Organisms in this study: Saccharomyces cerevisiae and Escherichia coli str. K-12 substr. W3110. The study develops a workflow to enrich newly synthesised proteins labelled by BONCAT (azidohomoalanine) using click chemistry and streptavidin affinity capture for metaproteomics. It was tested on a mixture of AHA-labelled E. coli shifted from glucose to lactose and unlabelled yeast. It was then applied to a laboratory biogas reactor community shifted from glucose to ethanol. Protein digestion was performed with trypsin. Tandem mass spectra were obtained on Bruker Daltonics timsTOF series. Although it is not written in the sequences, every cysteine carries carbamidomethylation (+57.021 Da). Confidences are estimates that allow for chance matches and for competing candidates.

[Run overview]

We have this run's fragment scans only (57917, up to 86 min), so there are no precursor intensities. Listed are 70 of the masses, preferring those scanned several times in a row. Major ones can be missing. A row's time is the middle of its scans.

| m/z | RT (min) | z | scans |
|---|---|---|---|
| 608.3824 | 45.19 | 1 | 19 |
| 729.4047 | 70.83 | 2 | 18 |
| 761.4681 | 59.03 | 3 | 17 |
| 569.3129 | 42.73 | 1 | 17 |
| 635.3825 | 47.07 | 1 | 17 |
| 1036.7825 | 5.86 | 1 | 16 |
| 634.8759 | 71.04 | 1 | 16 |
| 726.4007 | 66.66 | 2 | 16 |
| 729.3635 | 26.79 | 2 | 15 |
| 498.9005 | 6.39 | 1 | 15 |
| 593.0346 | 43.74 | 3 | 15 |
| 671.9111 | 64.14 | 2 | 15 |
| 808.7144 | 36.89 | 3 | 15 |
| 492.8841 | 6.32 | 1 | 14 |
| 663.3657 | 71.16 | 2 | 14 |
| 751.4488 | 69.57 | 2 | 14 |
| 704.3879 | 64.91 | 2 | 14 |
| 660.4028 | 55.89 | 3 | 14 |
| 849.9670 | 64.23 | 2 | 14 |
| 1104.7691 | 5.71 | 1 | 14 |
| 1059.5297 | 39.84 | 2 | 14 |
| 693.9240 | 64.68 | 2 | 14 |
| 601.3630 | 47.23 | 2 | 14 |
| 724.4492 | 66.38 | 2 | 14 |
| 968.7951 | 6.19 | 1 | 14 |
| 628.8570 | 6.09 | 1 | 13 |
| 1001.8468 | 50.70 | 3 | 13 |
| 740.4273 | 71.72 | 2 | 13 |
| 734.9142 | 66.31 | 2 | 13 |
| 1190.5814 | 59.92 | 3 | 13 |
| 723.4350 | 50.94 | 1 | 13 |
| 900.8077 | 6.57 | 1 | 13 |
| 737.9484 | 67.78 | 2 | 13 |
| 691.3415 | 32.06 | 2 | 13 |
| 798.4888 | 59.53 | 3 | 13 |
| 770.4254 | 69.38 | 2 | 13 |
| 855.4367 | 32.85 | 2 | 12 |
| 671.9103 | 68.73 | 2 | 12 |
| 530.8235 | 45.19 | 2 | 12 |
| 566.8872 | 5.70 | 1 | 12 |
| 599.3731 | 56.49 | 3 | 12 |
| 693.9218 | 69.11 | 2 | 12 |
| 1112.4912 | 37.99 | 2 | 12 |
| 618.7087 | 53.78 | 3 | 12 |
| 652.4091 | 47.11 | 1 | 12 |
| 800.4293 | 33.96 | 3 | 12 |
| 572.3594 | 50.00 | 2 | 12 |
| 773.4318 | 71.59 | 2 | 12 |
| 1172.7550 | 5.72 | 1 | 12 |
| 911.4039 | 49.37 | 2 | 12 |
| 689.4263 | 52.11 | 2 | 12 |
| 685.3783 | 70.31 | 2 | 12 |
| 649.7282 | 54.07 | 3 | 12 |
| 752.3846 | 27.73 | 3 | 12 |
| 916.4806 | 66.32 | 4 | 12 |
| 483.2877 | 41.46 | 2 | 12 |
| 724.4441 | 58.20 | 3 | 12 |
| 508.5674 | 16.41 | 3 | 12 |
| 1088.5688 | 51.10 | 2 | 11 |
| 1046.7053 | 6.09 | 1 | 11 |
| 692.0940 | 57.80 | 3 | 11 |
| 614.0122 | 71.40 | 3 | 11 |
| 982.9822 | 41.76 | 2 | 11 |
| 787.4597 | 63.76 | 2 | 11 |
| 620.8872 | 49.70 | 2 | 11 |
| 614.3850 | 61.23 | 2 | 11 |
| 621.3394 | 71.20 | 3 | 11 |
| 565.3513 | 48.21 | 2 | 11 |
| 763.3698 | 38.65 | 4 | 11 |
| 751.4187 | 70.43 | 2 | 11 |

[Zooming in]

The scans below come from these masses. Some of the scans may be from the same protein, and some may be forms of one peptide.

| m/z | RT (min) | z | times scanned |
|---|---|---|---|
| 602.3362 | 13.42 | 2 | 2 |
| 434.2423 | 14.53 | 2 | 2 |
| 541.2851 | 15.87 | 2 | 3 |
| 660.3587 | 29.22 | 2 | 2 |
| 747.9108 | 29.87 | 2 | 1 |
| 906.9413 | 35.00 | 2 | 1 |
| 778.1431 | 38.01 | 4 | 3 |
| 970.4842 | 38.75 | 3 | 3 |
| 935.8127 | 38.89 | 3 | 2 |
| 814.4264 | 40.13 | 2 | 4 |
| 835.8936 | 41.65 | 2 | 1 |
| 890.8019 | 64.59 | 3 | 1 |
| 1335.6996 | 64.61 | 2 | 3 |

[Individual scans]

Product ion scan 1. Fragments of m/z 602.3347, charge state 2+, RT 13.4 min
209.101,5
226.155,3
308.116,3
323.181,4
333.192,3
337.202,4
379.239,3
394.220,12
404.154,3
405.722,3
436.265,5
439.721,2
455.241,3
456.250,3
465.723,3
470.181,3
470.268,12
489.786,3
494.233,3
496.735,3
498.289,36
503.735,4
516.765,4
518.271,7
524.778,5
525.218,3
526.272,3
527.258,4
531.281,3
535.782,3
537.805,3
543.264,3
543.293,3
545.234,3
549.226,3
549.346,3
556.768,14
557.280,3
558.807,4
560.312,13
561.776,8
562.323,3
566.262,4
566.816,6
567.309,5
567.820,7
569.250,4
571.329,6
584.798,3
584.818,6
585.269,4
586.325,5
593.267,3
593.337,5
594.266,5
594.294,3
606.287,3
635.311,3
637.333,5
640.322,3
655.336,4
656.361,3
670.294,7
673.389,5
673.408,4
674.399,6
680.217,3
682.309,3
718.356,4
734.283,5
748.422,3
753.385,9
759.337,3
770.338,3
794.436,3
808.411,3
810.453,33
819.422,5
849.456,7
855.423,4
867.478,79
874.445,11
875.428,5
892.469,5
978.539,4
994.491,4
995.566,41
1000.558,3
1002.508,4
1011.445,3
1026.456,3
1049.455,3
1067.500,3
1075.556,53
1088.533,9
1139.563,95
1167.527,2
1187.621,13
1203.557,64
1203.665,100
Candidate: AHKGHISNAIR, 0.99
Marked peaks:
y5: 560.312
y6: 673.408
y7: 810.453
y8: 867.478
y9: 995.566
y9^2: 498.289
y10^2: 566.816
b2: 209.101
b3: 337.202
b4: 394.220
b5: 531.281
y4-NH3: 456.250
y5-NH3: 543.293
y6-NH3: 656.361
y8-H2O: 849.456
y9-NH3: 978.539
y9-NH3^2: 489.786
p-H2O^2: 593.337
p: 1203.665
internal HKG: 323.181
internal KGHI: 436.265

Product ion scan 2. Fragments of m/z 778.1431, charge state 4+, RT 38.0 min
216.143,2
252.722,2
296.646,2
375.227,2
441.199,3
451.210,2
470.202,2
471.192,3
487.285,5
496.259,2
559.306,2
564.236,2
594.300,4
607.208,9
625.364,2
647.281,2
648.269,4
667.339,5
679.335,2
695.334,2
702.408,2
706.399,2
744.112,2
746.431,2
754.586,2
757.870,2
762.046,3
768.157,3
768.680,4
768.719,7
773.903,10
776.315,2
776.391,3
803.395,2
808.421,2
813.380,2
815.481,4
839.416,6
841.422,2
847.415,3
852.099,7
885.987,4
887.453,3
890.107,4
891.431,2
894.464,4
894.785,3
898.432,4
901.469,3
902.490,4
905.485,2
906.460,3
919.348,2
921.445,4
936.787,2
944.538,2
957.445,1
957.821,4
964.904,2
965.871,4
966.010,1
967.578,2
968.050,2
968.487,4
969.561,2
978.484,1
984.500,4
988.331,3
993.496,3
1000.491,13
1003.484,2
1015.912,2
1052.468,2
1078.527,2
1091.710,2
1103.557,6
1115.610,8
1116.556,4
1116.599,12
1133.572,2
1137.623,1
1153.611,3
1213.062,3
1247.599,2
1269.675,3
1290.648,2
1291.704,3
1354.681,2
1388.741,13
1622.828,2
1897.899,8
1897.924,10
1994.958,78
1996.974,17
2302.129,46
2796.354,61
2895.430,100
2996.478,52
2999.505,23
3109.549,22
Candidate: LTVDELHPPIPGYECPPNHQLVEVVEK, 0.98
Marked peaks:
y3: 375.227
y6: 702.408
y7: 815.481
y11: 1291.704
y12: 1388.741
y14^2: 839.416
y16: 1897.899
y17: 1994.958
y20: 2302.129
y23^3: 894.464
y24: 2796.354
y25: 2895.430
y26: 2996.478
b7: 808.421
b8: 905.485
b10: 1115.610
b12: 1269.675
b21^3: 803.395
b8-H2O: 887.453
b9-H2O: 984.500
b17-H2O: 1897.924
p-NH3^4: 773.903
p: 3109.549

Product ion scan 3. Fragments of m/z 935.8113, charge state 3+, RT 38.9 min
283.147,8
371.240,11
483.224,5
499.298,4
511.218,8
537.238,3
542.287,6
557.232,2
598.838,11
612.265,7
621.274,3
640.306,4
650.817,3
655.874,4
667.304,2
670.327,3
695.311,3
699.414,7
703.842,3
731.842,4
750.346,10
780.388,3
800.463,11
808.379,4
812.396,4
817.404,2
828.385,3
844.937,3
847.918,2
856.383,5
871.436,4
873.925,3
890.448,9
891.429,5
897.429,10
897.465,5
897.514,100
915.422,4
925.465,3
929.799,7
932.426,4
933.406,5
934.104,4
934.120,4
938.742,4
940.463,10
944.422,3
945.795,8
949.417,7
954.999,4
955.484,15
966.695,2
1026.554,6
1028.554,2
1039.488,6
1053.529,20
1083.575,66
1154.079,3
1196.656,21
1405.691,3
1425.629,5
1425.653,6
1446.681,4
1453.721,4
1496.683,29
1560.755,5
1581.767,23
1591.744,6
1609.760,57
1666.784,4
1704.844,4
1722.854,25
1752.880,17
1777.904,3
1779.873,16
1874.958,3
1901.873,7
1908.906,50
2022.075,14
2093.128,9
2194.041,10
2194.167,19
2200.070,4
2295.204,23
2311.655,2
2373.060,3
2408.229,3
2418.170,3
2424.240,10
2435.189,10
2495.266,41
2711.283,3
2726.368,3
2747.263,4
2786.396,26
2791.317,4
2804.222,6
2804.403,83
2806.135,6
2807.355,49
Candidate: YFAETTALRPDCAIIGEPTSLQPVR, 0.99
Marked peaks:
y3: 371.240
y4: 499.298
y6: 699.414
y7: 800.463
y8: 897.514
y9: 1026.554
y10: 1083.575
y10^2: 542.287
y11: 1196.656
y11^2: 598.838
y16: 1752.880
y17^2: 954.999
y18: 2022.075
y19: 2093.128
y20: 2194.167
y21: 2295.204
y22: 2424.240
y23: 2495.266
b4: 511.218
b5: 612.265
b8: 897.429
b9: 1053.529
b12: 1425.653
b13: 1496.683
b14: 1609.760
b15: 1722.854
b16: 1779.873
b16^2: 890.448
b17: 1908.906
b20: 2194.041
b21^2: 1154.079
b22: 2435.189
b6-H2O: 695.311
b14-H2O: 1591.744
b15-H2O: 1704.844
b22-NH3: 2418.170
a2: 283.147
a4: 483.224
a14: 1581.767
p-H2O^3: 929.799

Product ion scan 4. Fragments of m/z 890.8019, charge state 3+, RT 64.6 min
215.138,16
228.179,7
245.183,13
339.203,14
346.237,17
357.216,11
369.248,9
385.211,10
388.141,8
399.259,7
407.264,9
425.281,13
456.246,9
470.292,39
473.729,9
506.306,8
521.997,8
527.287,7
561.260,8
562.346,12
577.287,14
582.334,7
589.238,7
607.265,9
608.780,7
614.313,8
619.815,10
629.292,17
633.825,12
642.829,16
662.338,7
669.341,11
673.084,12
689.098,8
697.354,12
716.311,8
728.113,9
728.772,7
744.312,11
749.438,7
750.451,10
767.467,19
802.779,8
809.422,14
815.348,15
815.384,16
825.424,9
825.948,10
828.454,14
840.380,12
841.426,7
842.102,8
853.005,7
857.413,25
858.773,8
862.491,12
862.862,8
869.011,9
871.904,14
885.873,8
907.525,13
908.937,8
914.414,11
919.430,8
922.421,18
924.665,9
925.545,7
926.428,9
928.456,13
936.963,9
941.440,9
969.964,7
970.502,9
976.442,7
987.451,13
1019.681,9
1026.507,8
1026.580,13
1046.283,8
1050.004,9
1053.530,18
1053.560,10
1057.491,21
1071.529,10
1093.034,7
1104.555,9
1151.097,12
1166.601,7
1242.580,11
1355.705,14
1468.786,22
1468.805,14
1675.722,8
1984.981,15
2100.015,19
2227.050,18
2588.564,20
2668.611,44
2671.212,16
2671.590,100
Candidate: ALIATPSISATEEALDQSNADLITLL, 0.90
Marked peaks:
y2: 245.183
y3: 346.237
b4: 369.248
b5: 470.292
b8: 767.467
b10: 925.545
b11: 1026.580
b14: 1355.705
b15: 1468.786
b10-H2O: 907.525

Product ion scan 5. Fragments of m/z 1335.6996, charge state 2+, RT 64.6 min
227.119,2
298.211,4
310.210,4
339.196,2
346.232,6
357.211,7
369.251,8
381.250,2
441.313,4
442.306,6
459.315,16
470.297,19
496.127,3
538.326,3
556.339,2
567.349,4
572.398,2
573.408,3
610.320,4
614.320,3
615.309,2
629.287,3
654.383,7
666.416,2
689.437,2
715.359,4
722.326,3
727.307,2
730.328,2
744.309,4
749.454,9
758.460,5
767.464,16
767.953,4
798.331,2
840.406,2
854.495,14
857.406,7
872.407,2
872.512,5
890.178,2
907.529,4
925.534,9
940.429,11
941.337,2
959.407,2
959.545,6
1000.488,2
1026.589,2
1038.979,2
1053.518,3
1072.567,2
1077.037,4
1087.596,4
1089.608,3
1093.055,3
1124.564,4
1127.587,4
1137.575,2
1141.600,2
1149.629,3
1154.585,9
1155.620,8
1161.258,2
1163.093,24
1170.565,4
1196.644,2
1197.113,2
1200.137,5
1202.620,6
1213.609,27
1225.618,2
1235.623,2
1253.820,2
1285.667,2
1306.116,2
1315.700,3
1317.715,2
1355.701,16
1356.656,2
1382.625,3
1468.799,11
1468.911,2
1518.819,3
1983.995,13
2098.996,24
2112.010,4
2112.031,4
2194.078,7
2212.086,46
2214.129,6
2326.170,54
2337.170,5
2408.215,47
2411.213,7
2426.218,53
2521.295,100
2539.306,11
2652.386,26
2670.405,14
Same neutral mass as scan 4, in a different charge state and at about the same time. The peaks in common include scan 4's b4, b5, b8, b10, b11, b14, b15 and y3.
Candidate: ALIATPSISATEEALDQSNADLITLL, 0.99
Marked peaks:
y3: 346.232
y4: 459.315
y5: 572.398
y7: 758.460
y8: 872.512
y9: 959.545
y10: 1087.596
y11: 1202.620
y12: 1315.700
b3: 298.211
b4: 369.251
b5: 470.297
b6: 567.349
b7: 654.383
b8: 767.464
b9: 854.495
b10: 925.534
b11: 1026.589
b12: 1155.620
b14: 1355.701
b15: 1468.799
b20: 1983.995
b21: 2098.996
b22: 2212.086
b24: 2426.218
b25: 2539.306
y4-H2O: 441.313
b8-H2O: 749.454
b10-H2O: 907.529
b22-H2O: 2194.078
b24-H2O: 2408.215
b25-H2O: 2521.295
p: 2670.405

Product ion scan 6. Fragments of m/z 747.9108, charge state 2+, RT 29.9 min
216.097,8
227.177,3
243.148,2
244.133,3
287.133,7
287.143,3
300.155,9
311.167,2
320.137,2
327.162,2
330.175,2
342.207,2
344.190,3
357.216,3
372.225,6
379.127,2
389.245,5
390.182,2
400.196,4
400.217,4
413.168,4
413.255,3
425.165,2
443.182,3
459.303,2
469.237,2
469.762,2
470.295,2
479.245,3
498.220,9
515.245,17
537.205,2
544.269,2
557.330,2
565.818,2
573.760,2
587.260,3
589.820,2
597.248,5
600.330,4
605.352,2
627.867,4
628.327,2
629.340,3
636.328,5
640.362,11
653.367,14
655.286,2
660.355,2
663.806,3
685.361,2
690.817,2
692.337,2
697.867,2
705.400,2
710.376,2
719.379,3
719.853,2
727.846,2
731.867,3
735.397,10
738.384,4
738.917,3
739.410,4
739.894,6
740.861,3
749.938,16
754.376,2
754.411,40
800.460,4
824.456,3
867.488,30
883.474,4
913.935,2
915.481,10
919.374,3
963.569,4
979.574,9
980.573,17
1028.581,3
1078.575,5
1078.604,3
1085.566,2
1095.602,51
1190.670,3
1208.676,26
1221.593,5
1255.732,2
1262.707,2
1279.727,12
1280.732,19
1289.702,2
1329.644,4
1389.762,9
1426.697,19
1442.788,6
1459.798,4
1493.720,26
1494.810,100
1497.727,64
Candidate: TQGLDLLVLTYMK, 0.70
Marked peaks:
y6: 754.411
y7: 867.488
y8: 980.573
y9: 1095.602
y10: 1208.676
b3: 287.133
b4: 400.217
b5: 515.245
b6: 628.327
y8-NH3: 963.569
y9-NH3: 1078.575
y10-H2O: 1190.670
b5-NH3: 498.220
a6: 600.330
p-H2O^2: 738.917
p-NH3^2: 739.410
p: 1494.810

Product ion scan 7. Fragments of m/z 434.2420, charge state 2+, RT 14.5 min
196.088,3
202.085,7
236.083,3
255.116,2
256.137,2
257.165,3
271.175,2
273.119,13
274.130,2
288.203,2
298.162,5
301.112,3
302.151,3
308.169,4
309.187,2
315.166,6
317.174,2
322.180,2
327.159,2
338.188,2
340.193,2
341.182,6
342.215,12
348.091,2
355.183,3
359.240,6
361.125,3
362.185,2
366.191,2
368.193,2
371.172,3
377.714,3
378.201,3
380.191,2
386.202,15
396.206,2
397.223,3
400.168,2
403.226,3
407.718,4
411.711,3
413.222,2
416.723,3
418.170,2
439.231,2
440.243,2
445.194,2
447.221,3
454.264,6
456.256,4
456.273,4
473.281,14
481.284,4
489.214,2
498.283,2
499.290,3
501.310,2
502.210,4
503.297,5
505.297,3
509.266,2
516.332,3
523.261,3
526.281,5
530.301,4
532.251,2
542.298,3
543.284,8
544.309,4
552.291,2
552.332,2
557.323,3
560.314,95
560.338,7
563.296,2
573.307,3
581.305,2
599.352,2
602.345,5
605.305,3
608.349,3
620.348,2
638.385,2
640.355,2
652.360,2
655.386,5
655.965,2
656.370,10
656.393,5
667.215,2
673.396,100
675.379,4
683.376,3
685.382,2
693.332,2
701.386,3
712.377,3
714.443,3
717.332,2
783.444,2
Candidate: GHISNAIR, 0.99
Marked peaks:
y2: 288.203
y3: 359.240
y4: 473.281
y5: 560.314
y6: 673.396
b3: 308.169
y2-NH3: 271.175
y3-NH3: 342.215
y4-NH3: 456.256
y5-H2O: 542.298
y5-NH3: 543.284
y6-H2O: 655.386
y6-NH3: 656.370
y7-NH3^2: 397.223
internal SNA: 273.119
internal ISN: 315.166
internal ISNA: 386.202

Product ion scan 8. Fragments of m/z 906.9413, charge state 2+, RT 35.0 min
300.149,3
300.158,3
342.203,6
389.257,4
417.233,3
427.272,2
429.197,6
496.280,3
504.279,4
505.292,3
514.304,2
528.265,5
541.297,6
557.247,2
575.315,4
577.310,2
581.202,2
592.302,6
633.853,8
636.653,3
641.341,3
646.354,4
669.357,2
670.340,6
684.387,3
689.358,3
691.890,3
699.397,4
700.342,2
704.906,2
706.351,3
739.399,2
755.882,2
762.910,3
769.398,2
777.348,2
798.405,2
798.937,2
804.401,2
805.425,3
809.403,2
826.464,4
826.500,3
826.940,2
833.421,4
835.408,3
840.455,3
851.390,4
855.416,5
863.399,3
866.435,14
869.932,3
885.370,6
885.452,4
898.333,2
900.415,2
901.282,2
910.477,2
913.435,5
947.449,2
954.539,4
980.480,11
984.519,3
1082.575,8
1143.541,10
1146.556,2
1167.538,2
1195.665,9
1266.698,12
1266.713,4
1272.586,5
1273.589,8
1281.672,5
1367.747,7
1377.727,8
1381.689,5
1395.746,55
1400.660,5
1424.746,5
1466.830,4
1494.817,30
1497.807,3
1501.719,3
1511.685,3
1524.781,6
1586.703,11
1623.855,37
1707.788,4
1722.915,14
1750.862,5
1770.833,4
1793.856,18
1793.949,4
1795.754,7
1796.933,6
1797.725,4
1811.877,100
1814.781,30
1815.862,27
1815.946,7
Candidate: LLDAGAEYNGYAADLTR, 0.90
Marked peaks:
y3: 389.257
y4: 504.279
y5: 575.315
y6: 646.354
y7: 809.403
y8: 866.435
y9: 980.480
y10: 1143.541
y11: 1272.586
y13: 1400.660
y15: 1586.703
b3: 342.203
b6: 541.297
b7: 670.340
b9: 947.449
b11: 1167.538

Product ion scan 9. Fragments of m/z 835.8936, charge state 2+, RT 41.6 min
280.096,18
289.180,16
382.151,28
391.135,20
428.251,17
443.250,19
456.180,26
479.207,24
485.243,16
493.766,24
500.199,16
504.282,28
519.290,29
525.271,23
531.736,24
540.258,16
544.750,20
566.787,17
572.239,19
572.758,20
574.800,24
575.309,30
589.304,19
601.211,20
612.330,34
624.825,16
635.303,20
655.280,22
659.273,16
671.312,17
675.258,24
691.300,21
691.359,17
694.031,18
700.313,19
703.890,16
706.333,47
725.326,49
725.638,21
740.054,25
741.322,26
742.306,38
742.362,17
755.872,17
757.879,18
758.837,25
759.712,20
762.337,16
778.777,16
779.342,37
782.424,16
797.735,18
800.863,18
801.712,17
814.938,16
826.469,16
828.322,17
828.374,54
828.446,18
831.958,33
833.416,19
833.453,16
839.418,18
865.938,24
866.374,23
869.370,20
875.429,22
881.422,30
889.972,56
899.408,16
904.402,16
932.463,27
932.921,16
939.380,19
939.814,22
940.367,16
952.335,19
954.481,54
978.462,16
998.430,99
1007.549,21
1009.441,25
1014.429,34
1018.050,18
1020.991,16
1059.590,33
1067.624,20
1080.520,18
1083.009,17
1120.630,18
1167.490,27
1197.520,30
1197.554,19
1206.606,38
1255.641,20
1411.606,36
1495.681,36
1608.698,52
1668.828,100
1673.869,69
Candidate: TEVVNYCTEAPFIQ, 0.40
Marked peaks:
y4: 504.282
y5: 575.309
b6: 706.333
b7: 866.374
b10: 1167.490
b12: 1411.606
b5-H2O: 525.271

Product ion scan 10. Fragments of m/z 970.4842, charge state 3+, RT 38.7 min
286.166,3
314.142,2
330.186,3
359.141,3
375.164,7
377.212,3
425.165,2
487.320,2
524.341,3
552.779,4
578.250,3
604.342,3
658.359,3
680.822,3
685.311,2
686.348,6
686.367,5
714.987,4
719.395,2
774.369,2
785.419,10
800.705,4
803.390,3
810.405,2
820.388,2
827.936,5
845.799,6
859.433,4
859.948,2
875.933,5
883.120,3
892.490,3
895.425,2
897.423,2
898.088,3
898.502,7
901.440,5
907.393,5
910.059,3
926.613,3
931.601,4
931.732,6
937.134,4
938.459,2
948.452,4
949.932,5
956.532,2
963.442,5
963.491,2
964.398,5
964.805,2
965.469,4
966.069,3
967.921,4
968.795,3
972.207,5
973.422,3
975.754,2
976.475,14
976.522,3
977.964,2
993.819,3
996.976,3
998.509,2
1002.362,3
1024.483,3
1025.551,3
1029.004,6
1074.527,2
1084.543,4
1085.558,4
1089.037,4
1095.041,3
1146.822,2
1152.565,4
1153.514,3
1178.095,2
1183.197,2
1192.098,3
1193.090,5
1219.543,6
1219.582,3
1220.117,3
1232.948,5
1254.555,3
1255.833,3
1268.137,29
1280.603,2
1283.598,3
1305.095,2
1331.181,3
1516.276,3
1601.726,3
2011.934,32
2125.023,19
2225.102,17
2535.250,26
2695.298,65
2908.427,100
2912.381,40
Candidate: TLCPTLVLGPGSINQAHQPDEYLETR, 0.70
Marked peaks:
y6: 810.405
y17^2: 977.964
y18: 2011.934
y19: 2125.023
y23: 2535.250
y23^2: 1268.137
y24: 2695.298
b3: 375.164
b6: 686.348
b7: 785.419
b8: 898.502
a6: 658.359
p-NH3^3: 964.805
internal NQA: 314.142
internal PTLVL: 524.341

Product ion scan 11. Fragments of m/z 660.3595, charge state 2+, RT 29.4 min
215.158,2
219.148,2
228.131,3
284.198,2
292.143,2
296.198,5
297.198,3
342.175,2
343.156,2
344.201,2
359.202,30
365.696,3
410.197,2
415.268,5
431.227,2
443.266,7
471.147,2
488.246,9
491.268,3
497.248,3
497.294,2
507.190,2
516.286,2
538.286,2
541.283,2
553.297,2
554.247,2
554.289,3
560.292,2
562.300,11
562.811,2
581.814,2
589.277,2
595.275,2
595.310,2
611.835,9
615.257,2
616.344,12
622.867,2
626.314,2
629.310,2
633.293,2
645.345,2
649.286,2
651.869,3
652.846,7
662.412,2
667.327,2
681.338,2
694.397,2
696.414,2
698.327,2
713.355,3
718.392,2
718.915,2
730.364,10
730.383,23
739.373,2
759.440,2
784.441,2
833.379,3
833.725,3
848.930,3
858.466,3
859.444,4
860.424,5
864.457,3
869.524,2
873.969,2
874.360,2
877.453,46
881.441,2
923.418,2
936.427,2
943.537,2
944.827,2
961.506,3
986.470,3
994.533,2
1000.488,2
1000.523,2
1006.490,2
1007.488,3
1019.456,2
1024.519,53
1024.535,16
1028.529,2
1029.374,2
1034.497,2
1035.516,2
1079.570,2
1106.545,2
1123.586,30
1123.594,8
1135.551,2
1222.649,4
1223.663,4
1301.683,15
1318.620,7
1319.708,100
Candidate: unknown

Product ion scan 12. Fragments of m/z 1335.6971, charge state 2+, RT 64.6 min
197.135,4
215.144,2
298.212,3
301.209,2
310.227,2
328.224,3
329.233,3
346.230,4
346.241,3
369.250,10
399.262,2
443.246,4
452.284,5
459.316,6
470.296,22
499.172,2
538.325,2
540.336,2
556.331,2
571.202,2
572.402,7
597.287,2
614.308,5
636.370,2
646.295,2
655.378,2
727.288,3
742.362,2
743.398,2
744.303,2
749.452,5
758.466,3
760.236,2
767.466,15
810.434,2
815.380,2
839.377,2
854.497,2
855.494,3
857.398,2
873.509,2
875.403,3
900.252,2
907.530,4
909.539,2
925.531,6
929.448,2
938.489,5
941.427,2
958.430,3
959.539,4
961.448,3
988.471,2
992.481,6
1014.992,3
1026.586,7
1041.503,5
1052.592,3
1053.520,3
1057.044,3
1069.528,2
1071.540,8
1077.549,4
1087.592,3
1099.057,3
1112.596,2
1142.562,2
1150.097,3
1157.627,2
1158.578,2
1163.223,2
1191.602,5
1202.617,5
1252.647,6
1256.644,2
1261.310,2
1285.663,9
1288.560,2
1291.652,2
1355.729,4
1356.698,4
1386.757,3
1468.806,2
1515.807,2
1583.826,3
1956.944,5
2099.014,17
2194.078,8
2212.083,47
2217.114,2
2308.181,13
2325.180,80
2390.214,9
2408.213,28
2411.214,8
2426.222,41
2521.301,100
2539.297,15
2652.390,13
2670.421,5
Same neutral mass as scan 4, in a different charge state and at about the same time. Shared peaks include scan 4's b4, b5, b8, b10, b11, b14, b15 and y3.
Candidate: ALIATPSISATEEALDQSNADLITLL, 0.99
Marked peaks:
y3: 346.230
y4: 459.316
y5: 572.402
y7: 758.466
y9: 959.539
y10: 1087.592
y11: 1202.617
y13: 1386.757
y14: 1515.807
b3: 298.212
b4: 369.250
b5: 470.296
b8: 767.466
b9: 854.497
b10: 925.531
b11: 1026.586
b14: 1355.729
b15: 1468.806
b16: 1583.826
b21: 2099.014
b22: 2212.083
b23: 2325.180
b24: 2426.222
b25: 2539.297
y3-H2O: 328.224
y8-NH3: 855.494
b5-H2O: 452.284
b7-H2O: 636.370
b8-H2O: 749.452
b10-H2O: 907.530
b22-H2O: 2194.078
b23-NH3: 2308.181
b24-H2O: 2408.213
b25-H2O: 2521.301
p: 2670.421
internal LIAT: 399.262
internal DLIT: 443.246

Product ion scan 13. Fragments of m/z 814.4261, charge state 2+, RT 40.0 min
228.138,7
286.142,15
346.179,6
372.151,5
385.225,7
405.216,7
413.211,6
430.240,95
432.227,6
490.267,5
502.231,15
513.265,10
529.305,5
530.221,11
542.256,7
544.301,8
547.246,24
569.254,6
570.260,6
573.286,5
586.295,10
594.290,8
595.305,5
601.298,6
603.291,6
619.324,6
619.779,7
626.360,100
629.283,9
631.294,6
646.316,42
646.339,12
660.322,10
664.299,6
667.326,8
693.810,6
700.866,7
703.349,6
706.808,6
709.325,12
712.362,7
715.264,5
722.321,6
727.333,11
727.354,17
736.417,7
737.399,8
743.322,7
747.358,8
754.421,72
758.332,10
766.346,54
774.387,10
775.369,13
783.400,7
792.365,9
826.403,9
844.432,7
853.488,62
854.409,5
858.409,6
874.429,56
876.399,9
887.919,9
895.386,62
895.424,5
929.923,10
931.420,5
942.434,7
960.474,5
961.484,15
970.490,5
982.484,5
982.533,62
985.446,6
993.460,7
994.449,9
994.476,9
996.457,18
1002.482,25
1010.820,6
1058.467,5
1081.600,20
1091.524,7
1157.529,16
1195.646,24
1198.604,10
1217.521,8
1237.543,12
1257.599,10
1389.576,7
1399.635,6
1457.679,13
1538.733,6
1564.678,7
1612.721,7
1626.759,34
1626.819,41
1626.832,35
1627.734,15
Candidate: DLGFNVEVQPVPGTR, 0.99
Marked peaks:
y4: 430.240
y5: 529.305
y6: 626.360
y7: 754.421
y8: 853.488
y9: 982.533
y10: 1081.600
y11: 1195.646
b3: 286.142
b5: 547.246
b6: 646.316
b7: 775.369
b8: 874.429
b9: 1002.482
b11: 1198.604
y4-NH3: 413.211
y7-H2O: 736.417
y7-NH3: 737.399
b5-NH3: 530.221
b6-NH3: 629.283
b7-NH3: 758.332
b9-NH3: 985.446

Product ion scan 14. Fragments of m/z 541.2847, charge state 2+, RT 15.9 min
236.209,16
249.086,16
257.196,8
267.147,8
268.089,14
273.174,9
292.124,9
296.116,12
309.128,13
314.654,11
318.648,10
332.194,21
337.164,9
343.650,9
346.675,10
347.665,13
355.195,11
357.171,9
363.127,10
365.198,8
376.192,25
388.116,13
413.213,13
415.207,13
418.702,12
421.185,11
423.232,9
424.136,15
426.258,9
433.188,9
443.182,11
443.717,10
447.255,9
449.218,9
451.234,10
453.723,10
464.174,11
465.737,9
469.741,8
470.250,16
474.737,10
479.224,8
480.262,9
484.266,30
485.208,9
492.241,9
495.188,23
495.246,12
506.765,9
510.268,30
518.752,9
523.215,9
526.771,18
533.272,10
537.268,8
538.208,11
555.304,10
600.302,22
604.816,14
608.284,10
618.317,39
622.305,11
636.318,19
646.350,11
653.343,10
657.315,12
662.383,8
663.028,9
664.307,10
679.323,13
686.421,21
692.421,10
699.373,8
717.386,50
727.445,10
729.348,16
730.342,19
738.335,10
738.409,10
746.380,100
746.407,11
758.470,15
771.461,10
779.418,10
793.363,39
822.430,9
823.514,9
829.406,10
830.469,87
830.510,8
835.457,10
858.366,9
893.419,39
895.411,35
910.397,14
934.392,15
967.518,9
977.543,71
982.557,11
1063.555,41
Candidate: NHIATLQER, 0.45
Marked peaks:
y5: 646.350
y6: 717.386
y7: 830.469
y8: 967.518
y8^2: 484.266
b3: 365.198
b5: 537.268
y6-H2O: 699.373

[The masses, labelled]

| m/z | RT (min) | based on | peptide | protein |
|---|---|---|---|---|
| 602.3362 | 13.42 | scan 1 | AHKGHISNAIR | argE |
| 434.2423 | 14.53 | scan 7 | GHISNAIR | argE |
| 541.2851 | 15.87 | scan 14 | NHIATLQER (only a guess) | pepQ, if the peptide is right |
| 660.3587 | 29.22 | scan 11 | no label | - |
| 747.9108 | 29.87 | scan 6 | TQGLDLLVLTYMK (uncertain) | - |
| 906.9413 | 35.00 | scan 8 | LLDAGAEYNGYAADLTR | pepQ |
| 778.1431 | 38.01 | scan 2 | LTVDELHPPIPGYECPPNHQLVEVVEK | argE |
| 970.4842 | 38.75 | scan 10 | TLCPTLVLGPGSINQAHQPDEYLETR (uncertain) | argE, if the peptide is right |
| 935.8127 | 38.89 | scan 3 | YFAETTALRPDCAIIGEPTSLQPVR | argE |
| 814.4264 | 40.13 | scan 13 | DLGFNVEVQPVPGTR | argE |
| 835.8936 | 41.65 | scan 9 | TEVVNYCTEAPFIQ (only a guess) | argE, if the peptide is right |
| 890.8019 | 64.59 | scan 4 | ALIATPSISATEEALDQSNADLITLL | argE |
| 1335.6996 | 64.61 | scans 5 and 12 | ALIATPSISATEEALDQSNADLITLL | argE |

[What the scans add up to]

- Scans 1, 2, 3, 4, 5, 7, 12 and 13: 6 peptides of Acetylornithine deacetylase (argE, Q8X742). These scans cover residues 14-39, 45-59, 153-188 and 293-319 of its 383 residues. Scans 9 and 10 may belong here too.